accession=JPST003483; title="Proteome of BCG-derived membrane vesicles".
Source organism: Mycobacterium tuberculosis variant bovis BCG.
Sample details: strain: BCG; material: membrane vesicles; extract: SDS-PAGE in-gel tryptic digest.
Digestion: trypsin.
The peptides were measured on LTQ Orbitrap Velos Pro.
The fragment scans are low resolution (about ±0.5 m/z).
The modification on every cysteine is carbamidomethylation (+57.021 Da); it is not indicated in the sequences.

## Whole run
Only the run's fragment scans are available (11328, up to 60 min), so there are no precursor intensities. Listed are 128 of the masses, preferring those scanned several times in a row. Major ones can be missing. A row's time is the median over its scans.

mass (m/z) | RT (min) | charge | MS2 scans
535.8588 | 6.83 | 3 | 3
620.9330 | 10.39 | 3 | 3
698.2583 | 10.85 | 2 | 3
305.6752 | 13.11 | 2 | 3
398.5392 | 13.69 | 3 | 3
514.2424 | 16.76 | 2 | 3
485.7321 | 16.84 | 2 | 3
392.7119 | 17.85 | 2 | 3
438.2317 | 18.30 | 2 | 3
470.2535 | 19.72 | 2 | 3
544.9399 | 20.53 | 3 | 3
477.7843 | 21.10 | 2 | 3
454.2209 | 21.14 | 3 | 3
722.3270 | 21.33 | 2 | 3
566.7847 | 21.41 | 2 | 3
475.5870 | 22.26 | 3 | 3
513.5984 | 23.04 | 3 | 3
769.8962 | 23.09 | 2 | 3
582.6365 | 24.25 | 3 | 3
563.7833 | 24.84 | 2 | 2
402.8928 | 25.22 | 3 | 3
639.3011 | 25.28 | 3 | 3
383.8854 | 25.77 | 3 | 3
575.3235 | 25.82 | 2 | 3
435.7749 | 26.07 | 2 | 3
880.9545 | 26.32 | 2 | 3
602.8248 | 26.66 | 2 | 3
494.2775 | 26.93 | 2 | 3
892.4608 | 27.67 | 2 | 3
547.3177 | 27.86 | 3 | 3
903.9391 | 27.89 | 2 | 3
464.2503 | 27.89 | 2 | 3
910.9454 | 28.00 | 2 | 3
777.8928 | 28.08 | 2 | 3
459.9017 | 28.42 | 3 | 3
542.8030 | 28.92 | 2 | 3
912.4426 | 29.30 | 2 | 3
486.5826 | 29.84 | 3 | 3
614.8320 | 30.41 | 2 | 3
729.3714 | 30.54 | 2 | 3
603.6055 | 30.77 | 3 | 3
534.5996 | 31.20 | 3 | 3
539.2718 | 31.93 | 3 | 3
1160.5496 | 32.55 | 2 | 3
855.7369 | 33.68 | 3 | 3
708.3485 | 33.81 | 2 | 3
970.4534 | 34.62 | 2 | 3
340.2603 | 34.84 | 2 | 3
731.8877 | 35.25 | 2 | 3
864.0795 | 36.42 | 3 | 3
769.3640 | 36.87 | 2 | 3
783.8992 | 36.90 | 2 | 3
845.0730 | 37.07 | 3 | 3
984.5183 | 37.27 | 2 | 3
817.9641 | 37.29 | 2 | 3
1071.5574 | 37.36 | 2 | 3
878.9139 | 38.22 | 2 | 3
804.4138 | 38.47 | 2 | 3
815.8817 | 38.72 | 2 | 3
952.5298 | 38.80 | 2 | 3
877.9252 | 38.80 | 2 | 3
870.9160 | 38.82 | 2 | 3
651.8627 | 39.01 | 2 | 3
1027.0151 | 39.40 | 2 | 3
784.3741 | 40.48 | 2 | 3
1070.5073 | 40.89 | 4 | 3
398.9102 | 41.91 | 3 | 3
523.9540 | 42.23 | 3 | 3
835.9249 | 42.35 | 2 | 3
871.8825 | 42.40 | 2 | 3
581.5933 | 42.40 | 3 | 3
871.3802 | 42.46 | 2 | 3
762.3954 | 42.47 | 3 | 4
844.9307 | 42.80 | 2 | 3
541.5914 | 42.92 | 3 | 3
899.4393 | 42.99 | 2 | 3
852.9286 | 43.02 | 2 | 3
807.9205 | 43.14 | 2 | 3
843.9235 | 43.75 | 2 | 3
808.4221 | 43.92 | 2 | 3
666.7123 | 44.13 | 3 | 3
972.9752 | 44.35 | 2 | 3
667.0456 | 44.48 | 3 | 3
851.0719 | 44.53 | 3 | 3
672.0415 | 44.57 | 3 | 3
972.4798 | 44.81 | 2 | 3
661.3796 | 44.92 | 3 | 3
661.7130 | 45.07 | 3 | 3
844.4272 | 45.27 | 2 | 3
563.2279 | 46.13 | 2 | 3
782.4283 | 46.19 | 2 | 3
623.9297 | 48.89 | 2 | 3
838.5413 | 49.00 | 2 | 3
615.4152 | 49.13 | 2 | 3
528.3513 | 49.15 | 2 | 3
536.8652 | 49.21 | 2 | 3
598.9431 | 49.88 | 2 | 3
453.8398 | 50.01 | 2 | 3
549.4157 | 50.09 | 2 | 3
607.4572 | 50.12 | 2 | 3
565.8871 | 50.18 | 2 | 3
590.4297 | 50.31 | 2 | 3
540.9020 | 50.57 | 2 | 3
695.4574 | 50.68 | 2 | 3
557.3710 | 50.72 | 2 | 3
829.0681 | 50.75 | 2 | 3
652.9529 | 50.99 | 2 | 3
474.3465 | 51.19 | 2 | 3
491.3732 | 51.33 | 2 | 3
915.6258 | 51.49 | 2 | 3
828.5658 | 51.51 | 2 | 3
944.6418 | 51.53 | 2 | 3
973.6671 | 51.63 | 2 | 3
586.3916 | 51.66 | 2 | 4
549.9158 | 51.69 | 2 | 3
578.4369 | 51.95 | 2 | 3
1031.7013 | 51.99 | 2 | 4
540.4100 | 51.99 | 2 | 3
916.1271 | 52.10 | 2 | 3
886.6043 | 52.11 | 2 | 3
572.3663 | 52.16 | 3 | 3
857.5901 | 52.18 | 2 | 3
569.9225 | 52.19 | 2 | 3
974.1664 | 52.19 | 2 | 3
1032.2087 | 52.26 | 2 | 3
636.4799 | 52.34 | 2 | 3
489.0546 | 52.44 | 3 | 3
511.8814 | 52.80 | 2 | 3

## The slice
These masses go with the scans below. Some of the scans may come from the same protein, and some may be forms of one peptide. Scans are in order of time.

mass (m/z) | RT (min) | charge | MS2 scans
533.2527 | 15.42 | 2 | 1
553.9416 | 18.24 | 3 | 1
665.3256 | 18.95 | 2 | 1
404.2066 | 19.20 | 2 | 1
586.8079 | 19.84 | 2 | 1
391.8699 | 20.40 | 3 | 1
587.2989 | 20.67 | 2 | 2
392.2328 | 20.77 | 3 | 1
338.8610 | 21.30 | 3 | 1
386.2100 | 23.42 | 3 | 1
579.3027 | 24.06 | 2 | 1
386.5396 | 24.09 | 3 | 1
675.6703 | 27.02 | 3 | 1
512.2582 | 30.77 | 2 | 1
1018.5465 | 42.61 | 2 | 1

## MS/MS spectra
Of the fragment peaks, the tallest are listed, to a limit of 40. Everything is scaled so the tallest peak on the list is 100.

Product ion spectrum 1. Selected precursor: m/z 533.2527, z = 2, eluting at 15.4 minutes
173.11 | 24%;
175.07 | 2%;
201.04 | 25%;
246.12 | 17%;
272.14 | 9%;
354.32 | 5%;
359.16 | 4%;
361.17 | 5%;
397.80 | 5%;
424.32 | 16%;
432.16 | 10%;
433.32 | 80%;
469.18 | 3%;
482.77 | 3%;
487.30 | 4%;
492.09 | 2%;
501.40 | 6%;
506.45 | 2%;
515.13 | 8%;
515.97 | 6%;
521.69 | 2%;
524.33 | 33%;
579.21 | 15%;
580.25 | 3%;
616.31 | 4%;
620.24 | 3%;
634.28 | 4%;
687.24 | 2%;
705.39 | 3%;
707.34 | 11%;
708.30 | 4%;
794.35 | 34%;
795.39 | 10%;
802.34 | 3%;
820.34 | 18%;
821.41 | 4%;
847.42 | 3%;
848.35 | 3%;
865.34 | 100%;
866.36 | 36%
Peak assignments: {"y1": 175.07, "y2": 246.12, "y3": 361.17, "y4": 432.16, "y5": 579.21, "y6": 707.34, "y6(2+)": 354.32, "y7": 794.35, "y7(2+)": 397.80, "y8": 865.34, "y8(2+)": 433.32, "y9(2+)": 482.77, "b2": 201.04, "b3": 272.14, "b4": 359.16, "b5": 487.30, "b6": 634.28, "b7": 705.39, "b8": 820.34, "y8-18": 847.42, "y8-17": 848.35, "y8-18(2+)": 424.32, "b5-18": 469.18, "b6-18": 616.31, "b7-18": 687.24, "b8-18": 802.34, "a2": 173.11, "precursor-18(2+)": 524.33, "y5 M+1": 580.25, "y6 M+1": 708.30, "y7 M+1": 795.39, "b8 M+1": 821.41, "y8 M+1": 866.36}
Assignment: TVASQM(+15.99)ADAR
Posterior probability: 0.99

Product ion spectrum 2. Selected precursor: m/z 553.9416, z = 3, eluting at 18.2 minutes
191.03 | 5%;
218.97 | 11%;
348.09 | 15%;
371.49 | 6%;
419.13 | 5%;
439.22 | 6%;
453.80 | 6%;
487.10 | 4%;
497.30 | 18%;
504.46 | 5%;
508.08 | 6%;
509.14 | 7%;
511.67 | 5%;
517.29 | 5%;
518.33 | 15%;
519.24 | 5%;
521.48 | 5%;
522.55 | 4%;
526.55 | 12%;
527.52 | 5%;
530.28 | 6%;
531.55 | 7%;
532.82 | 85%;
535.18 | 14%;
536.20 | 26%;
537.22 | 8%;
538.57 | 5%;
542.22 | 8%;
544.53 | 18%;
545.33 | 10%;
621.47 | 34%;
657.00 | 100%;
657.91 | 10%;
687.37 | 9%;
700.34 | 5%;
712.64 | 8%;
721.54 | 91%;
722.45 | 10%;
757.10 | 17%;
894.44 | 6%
Peak assignments: {"y7": 687.37, "y12(2+)": 621.47, "y13(2+)": 657.00, "y14(2+)": 721.54, "y15(2+)": 757.10, "b2": 218.97, "b3": 348.09, "b4": 419.13, "b10(2+)": 536.20, "b5-18": 530.28, "a2": 191.03}
Assignment: M(+15.99)AEAEPATRPTGASVR
Posterior probability: 0.90

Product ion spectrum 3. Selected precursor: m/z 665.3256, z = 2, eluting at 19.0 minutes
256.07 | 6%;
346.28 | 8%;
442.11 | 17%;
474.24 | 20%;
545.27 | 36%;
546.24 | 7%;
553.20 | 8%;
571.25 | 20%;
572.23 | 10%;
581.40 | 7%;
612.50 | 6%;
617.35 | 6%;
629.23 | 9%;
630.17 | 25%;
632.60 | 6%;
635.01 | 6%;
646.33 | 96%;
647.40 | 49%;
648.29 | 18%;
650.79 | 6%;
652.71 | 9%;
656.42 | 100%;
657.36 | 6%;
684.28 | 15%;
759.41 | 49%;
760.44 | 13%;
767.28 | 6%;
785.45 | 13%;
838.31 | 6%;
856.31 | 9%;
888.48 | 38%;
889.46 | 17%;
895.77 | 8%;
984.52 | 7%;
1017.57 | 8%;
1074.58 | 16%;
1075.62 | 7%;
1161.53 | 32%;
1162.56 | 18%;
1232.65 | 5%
Peak assignments: {"y3": 346.28, "y4": 474.24, "y5": 545.27, "y6": 646.33, "y7": 759.41, "y8": 888.48, "y9": 1017.57, "y10": 1074.58, "y11": 1161.53, "y11(2+)": 581.40, "y12": 1232.65, "b3": 256.07, "b5": 442.11, "b6": 571.25, "b7": 684.28, "b8": 785.45, "b9": 856.31, "b10": 984.52, "y6-17": 629.23, "b6-18": 553.20, "b8-18": 767.28, "b9-18": 838.31, "precursor-18(2+)": 656.42, "y5 M+1": 546.24, "b6 M+1": 572.23, "y6 M+1": 647.40, "y7 M+1": 760.44, "y8 M+1": 889.46, "y10 M+1": 1075.62, "y11 M+1": 1162.56}
Assignment: PASGEEITAQNGR
Posterior probability: 0.99

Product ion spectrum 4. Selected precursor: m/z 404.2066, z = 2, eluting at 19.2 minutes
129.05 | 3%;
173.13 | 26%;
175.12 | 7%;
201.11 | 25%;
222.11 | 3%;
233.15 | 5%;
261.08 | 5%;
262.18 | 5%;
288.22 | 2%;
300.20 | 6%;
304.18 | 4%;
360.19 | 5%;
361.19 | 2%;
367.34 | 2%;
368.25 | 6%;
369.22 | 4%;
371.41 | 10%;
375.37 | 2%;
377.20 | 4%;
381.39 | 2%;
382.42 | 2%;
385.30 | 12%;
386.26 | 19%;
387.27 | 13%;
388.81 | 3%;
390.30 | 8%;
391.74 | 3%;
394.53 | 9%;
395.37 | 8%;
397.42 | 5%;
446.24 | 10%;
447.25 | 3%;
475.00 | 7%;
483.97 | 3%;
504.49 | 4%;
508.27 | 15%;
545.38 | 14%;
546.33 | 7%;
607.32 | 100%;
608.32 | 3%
Peak assignments: {"y1": 175.12, "y2": 262.18, "y3": 377.20, "y4": 508.27, "y5": 607.32, "y5(2+)": 304.18, "b2": 201.11, "b3": 300.20, "b5": 546.33, "y3-17": 360.19, "a2": 173.13, "y5 M+1": 608.32}
Assignment: TVVMDSR
Posterior probability: 0.99

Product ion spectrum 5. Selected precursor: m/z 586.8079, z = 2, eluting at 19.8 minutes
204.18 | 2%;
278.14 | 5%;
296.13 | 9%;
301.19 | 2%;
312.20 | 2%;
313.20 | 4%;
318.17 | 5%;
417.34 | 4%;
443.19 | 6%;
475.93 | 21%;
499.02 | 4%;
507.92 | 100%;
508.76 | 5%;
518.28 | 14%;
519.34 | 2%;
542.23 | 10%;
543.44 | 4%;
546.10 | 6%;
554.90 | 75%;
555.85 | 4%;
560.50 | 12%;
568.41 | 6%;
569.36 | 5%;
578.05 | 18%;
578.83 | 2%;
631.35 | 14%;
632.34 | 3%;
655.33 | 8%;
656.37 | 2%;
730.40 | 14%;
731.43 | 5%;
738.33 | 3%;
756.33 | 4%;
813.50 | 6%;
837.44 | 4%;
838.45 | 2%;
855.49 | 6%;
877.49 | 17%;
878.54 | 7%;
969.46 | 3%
Peak assignments: {"y2": 204.18, "y3": 318.17, "y4": 417.34, "y5": 518.28, "y6": 631.35, "y7": 730.40, "y8": 877.49, "y9(2+)": 507.92, "b3": 296.13, "b4": 443.19, "b5": 542.23, "b6": 655.33, "b7": 756.33, "b8": 855.49, "b9": 969.46, "y3-17": 301.19, "b3-18": 278.14, "b7-18": 738.33, "b8-18": 837.44, "precursor-18(2+)": 578.05, "y5 M+1": 519.34, "y6 M+1": 632.34, "b6 M+1": 656.37, "y7 M+1": 731.43, "y8 M+1": 878.54}
Assignment: SAHM(+15.99)VLTVNGK
Posterior probability: 0.99

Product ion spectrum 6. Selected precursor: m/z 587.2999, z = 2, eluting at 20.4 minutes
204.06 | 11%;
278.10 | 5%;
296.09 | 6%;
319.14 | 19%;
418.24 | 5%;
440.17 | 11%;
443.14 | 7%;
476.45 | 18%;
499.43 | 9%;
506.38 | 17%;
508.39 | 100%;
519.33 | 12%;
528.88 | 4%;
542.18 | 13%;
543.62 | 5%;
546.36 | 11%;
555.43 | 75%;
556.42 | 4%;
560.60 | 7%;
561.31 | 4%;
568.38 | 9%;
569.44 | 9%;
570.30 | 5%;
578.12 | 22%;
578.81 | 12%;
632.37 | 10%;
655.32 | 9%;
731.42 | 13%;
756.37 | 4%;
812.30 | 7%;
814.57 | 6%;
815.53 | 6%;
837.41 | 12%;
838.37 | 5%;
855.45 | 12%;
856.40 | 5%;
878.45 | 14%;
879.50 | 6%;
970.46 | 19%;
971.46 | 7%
Relative to scan 5, this peptide measures about 0.98 Da heavier. Recurring here: scan 5's b3, b4, b5, b6, b7, b8, y2 and y9(2+).
Peak assignments: {"y2": 204.06, "y3": 319.14, "y4": 418.24, "y5": 519.33, "y6": 632.37, "y7": 731.42, "y8": 878.45, "y9(2+)": 508.39, "b3": 296.09, "b4": 443.14, "b5": 542.18, "b6": 655.32, "b7": 756.37, "b8": 855.45, "b9": 970.46, "y9-18(2+)": 499.43, "b3-18": 278.10, "b8-18": 837.41, "precursor-18(2+)": 578.12, "b8-18 M+1": 838.37, "b8 M+1": 856.40, "y8 M+1": 879.50, "b9 M+1": 971.46}
Assignment: SAHM(+15.99)VLTVN(+0.98)GK
Posterior probability: 0.99

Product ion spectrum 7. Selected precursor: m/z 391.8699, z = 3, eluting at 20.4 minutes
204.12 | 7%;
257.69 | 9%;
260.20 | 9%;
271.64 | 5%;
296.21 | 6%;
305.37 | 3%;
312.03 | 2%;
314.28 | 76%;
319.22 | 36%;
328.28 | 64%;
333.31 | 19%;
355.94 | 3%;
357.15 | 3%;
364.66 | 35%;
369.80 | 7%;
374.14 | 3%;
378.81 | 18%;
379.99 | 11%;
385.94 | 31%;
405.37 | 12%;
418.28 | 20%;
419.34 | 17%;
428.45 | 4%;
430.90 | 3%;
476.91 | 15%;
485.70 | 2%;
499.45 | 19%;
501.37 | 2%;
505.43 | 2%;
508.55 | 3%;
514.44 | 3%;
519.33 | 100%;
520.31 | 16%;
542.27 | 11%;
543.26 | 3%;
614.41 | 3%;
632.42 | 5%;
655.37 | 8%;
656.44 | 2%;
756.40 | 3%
Same neutral mass as scan 6, at another charge and at about the same time. Recurring here: that scan's b6, b7, y2, y3, y4, y5, y6 and y9(2+).
Peak assignments: {"y2": 204.12, "y3": 319.22, "y4": 418.28, "y5": 519.33, "y5(2+)": 260.20, "y6": 632.42, "y9(2+)": 508.55, "b3": 296.21, "b5": 542.27, "b5(2+)": 271.64, "b6": 655.37, "b6(2+)": 328.28, "b7": 756.40, "b7(2+)": 378.81, "b8(2+)": 428.45, "b9(2+)": 485.70, "b10(2+)": 514.44, "y6-18": 614.41, "y9-18(2+)": 499.45, "b9-18(2+)": 476.91, "precursor-18(3+)": 385.94, "y5 M+1": 520.31, "b5 M+1": 543.26, "b6 M+1": 656.44}
Assignment: SAHM(+15.99)VLTVN(+0.98)GK
Posterior probability: 0.99

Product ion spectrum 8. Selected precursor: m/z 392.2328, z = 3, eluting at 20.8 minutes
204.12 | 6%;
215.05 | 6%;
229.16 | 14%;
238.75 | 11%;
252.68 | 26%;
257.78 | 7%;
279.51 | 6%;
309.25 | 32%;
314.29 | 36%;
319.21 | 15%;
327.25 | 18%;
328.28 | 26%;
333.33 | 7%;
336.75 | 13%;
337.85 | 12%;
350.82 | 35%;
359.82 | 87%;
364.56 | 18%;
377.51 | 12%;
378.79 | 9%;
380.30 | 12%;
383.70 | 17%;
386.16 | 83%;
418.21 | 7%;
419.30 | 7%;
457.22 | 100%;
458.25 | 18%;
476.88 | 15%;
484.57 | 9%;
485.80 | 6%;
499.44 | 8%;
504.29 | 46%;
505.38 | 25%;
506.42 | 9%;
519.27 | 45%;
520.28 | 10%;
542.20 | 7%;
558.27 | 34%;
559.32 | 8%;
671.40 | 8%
Peak assignments: {"y4": 457.22, "y4(2+)": 229.16, "y5": 558.27, "y5(2+)": 279.51, "y6": 671.40, "b4": 504.29, "b4(2+)": 252.68, "b5(2+)": 309.25, "b6(2+)": 359.82, "b6-18(2+)": 350.82, "precursor-18(3+)": 386.16, "y4 M+1": 458.25, "y5 M+1": 559.32}
Assignment: RLPHLTPGQR
Posterior probability: 0.90

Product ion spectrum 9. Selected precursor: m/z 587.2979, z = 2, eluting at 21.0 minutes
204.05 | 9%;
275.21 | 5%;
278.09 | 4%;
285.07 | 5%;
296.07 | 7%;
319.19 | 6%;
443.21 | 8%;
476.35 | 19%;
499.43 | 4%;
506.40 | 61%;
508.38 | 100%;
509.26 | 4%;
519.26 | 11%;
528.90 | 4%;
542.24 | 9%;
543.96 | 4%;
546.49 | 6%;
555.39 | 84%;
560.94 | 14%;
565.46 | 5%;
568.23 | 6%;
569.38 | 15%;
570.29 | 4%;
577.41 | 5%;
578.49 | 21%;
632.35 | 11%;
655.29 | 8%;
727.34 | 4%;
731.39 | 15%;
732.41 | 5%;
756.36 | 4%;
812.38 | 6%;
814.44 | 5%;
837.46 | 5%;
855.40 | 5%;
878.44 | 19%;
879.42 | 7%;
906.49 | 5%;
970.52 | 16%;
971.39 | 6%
The same precursor as scan 6. Recurring here: scan 6's b9, y2, y3, y5, y6, y7, y8 and y9(2+).
Peak assignments: {"y2": 204.05, "y3": 319.19, "y5": 519.26, "y6": 632.35, "y7": 731.39, "y8": 878.44, "y9(2+)": 508.38, "y10(2+)": 543.96, "b3": 296.07, "b4": 443.21, "b5": 542.24, "b6": 655.29, "b7": 756.36, "b8": 855.40, "b9": 970.52, "b3-18": 278.09, "b8-18": 837.46, "precursor-18(2+)": 578.49, "y7 M+1": 732.41, "y8 M+1": 879.42, "b9 M+1": 971.39}
Assignment: SAHM(+15.99)VLTVN(+0.98)GK
Posterior probability: 0.99

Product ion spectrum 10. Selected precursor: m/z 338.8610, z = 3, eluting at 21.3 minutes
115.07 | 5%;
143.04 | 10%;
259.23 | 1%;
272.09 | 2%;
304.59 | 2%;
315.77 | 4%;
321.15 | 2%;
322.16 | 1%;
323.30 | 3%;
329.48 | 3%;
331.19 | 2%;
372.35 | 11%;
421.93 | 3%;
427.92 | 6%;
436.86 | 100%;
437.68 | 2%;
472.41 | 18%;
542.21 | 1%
Peak assignments: {"y5(2+)": 315.77, "y6(2+)": 372.35, "y7(2+)": 436.86, "y8(2+)": 472.41, "b2": 143.04, "y7-18(2+)": 427.92, "a2": 115.07}
Assignment: AAELLADRR
Posterior probability: 0.99

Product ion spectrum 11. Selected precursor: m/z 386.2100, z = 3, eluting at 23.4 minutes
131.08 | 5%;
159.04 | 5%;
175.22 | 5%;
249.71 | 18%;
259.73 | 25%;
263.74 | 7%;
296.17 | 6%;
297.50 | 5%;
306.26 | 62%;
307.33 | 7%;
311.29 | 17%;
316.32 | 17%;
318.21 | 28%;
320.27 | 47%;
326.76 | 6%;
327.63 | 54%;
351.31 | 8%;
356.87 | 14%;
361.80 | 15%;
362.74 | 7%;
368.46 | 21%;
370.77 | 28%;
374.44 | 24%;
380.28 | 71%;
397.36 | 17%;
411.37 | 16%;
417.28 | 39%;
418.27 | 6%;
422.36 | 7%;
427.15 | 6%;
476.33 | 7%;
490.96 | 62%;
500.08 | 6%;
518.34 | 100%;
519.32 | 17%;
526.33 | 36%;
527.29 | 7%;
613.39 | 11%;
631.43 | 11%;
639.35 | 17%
Relative to scan 5, this peptide measures about 15.99 Da lighter. Shared peaks include that scan's b3, y3, y4, y5 and y6. Moved by the same mass, divided by the ion's charge: that scan's b4 to 427.15, b5 to 526.33, b6 to 639.35, y9(2+) to 500.08.
Peak assignments: {"y3": 318.21, "y4": 417.28, "y5": 518.34, "y5(2+)": 259.73, "y6": 631.43, "y6(2+)": 316.32, "y9(2+)": 500.08, "b2": 159.04, "b3": 296.17, "b4": 427.15, "b5": 526.33, "b5(2+)": 263.74, "b6": 639.35, "b6(2+)": 320.27, "b7(2+)": 370.77, "y6-18": 613.39, "y7-18(2+)": 356.87, "y8-18(2+)": 422.36, "y9-18(2+)": 490.96, "b6-18(2+)": 311.29, "b7-18(2+)": 361.80, "b8-18(2+)": 411.37, "a2": 131.08, "precursor-18(3+)": 380.28, "y4 M+1": 418.27, "y5 M+1": 519.32, "b5 M+1": 527.29}
Assignment: SAHMVLTVNGK
Posterior probability: 0.99

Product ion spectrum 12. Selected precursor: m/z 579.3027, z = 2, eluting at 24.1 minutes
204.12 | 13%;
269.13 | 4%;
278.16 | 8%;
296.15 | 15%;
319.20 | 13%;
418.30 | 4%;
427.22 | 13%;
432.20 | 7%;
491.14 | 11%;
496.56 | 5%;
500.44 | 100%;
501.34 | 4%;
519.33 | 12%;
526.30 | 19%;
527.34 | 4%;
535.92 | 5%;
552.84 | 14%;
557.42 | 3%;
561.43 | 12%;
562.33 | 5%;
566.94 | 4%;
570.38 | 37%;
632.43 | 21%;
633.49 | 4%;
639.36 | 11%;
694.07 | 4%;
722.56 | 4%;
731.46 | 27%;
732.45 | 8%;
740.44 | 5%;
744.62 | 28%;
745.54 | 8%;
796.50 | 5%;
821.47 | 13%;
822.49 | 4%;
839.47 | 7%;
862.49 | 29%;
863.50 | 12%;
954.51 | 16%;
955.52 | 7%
Against scan 11, the neutral mass is about 0.98 Da heavier. The peaks in common include that scan's b3, b4, b5, b6 and y9(2+).
Peak assignments: {"y2": 204.12, "y3": 319.20, "y4": 418.30, "y5": 519.33, "y6": 632.43, "y7": 731.46, "y8": 862.49, "y9(2+)": 500.44, "y10(2+)": 535.92, "b3": 296.15, "b4": 427.22, "b5": 526.30, "b6": 639.36, "b7": 740.44, "b8": 839.47, "b9": 954.51, "b3-18": 278.16, "b8-18": 821.47, "precursor-18(2+)": 570.38, "b5 M+1": 527.34, "y6 M+1": 633.49, "y7 M+1": 732.45, "y8 M+1": 863.50, "b9 M+1": 955.52}
Assignment: SAHMVLTVN(+0.98)GK
Posterior probability: 0.99

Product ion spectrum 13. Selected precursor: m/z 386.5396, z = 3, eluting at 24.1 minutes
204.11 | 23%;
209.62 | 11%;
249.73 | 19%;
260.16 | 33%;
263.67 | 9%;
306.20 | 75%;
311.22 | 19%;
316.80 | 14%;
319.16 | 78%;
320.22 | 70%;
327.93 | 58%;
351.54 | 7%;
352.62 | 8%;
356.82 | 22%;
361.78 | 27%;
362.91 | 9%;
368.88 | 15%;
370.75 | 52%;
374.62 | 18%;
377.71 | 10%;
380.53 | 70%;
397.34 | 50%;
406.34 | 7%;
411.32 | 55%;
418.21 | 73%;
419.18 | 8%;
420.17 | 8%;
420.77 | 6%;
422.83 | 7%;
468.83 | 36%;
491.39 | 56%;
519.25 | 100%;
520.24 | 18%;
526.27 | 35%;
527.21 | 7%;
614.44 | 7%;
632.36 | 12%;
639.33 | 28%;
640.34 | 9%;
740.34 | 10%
The same neutral mass as scan 12, at another charge and at about the same time. Recurring here: scan 12's b5, b6, b7, y2, y3, y4, y5 and y6.
Peak assignments: {"y2": 204.11, "y3": 319.16, "y4": 418.21, "y4(2+)": 209.62, "y5": 519.25, "y5(2+)": 260.16, "y6": 632.36, "y6(2+)": 316.80, "b5": 526.27, "b5(2+)": 263.67, "b6": 639.33, "b7": 740.34, "b7(2+)": 370.75, "b8(2+)": 420.17, "y6-18": 614.44, "y8-18(2+)": 422.83, "b6-18(2+)": 311.22, "b7-18(2+)": 361.78, "precursor-18(3+)": 380.53, "y4 M+1": 419.18, "y5 M+1": 520.24, "b5 M+1": 527.21, "b6 M+1": 640.34}
Assignment: SAHMVLTVN(+0.98)GK
Posterior probability: 0.98

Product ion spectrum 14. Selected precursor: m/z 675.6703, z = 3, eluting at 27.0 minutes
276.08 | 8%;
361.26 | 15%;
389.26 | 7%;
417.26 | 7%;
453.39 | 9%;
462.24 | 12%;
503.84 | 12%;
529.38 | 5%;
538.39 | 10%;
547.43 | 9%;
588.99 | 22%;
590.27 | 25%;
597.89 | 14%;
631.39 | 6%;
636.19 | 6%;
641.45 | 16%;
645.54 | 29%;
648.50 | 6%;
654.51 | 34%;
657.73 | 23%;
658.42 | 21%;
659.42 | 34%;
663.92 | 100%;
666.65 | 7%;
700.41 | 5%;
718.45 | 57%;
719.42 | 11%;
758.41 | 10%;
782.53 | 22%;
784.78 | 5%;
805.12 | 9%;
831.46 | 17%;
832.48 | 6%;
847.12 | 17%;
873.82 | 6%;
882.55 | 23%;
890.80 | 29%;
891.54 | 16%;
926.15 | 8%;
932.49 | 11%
Peak assignments: {"y4": 462.24, "y5": 590.27, "y7": 831.46, "y8": 932.49, "y14(2+)": 805.12, "b3": 417.26, "b6": 758.41, "b7(2+)": 453.39, "b8(2+)": 503.84, "b9(2+)": 547.43, "b10(2+)": 597.89, "b11(2+)": 654.51, "b13(2+)": 782.53, "b14(2+)": 847.12, "b15(2+)": 882.55, "y6-18": 700.41, "b9-18(2+)": 538.39, "b10-18(2+)": 588.99, "b11-18(2+)": 645.54, "a3": 389.26, "y6 or b12(2+)": 718.45, "b16(2+) or y16-18(2+)": 926.15, "y7 M+1": 832.48}
Assignment: RPYPPFM(+15.99)TSTLQQEASR
Posterior probability: 0.99

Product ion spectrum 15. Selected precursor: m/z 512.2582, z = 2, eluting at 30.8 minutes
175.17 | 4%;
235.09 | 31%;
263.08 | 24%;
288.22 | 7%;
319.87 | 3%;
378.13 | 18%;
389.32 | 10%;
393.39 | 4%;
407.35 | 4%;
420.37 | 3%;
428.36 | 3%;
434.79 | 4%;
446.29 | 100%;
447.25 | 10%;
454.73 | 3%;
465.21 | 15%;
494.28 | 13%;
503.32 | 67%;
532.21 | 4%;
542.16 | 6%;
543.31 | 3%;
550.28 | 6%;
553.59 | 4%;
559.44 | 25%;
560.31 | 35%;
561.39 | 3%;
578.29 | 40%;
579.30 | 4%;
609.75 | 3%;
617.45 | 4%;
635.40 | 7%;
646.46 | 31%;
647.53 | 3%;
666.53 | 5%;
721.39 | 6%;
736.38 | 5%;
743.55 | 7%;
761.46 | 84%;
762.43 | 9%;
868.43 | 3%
Peak assignments: {"y1": 175.17, "y2": 288.22, "y3": 389.32, "y4": 446.29, "y5": 559.44, "y6": 646.46, "y7": 761.46, "b2": 263.08, "b3": 378.13, "b4": 465.21, "b5": 578.29, "b6": 635.40, "b7": 736.38, "y4-18": 428.36, "y7-18": 743.55, "b5-18": 560.31, "b6-18": 617.45, "a2": 235.09, "a5": 550.28, "precursor-18(2+)": 503.32, "b5-18 M+1": 561.39, "b5 M+1": 579.30, "y6 M+1": 647.53, "y7 M+1": 762.43}
Assignment: DFDSLGTLR
Posterior probability: 0.99

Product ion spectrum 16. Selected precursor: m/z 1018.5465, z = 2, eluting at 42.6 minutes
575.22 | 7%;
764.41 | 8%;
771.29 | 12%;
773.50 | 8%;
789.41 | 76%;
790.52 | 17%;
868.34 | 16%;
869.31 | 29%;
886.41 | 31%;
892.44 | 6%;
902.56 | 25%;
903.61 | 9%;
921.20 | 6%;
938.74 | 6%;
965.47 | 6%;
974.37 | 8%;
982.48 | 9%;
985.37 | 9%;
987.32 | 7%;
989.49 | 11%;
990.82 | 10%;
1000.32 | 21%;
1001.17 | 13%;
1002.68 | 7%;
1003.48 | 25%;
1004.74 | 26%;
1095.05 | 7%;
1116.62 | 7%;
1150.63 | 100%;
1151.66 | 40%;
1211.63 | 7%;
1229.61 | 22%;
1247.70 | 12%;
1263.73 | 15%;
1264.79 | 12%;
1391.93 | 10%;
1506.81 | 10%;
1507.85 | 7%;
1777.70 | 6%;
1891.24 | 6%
Peak assignments: {"y5": 575.22, "y7": 789.41, "y8": 902.56, "y9": 1003.48, "y10": 1150.63, "y11": 1263.73, "y12": 1391.93, "y13": 1506.81, "b7": 773.50, "b8": 886.41, "b11": 1247.70, "b8-18": 868.34, "b10-18": 1116.62, "b11-18": 1229.61, "b8-17 or y15(2+)": 869.31, "y7 M+1": 790.52, "y8 M+1": 903.61, "y10 M+1": 1151.66, "y11 M+1": 1264.79, "y13 M+1": 1507.85}
Assignment: SLVTEDQIFTITLDEALK
Posterior probability: 0.99

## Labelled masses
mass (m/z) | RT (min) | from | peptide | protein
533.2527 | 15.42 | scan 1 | TVASQM(+15.99)ADAR | topA
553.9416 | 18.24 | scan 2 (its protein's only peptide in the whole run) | M(+15.99)AEAEPATRPTGASVR | Rv2197c (rests on one peptide)
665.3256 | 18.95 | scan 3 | PASGEEITAQNGR | topA
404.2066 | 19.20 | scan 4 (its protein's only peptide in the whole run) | TVVMDSR | ldtA (rests on one peptide)
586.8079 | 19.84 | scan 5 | SAHM(+15.99)VLTVNGK | lprG
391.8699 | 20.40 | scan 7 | SAHM(+15.99)VLTVN(+0.98)GK | lprG
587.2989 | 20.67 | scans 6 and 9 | SAHM(+15.99)VLTVN(+0.98)GK | lprG
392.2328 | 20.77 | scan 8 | RLPHLTPGQR | topA
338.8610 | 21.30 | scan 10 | AAELLADRR | topA
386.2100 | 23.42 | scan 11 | SAHMVLTVNGK | lprG
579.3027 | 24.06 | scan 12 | SAHMVLTVN(+0.98)GK | lprG
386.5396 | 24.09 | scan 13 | SAHMVLTVN(+0.98)GK | lprG
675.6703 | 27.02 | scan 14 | RPYPPFM(+15.99)TSTLQQEASR | topA
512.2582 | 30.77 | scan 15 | DFDSLGTLR | topA
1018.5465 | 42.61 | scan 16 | SLVTEDQIFTITLDEALK | topA

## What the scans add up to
- Scans 1, 3, 8, 10, 14, 15 and 16: 7 peptides of DNA topoisomerase 1 (topA, P9WG49). These scans cover residues 256-264, 302-318, 427-436, 489-498, 794-806, 819-836 and 901-909 of its 934 residues.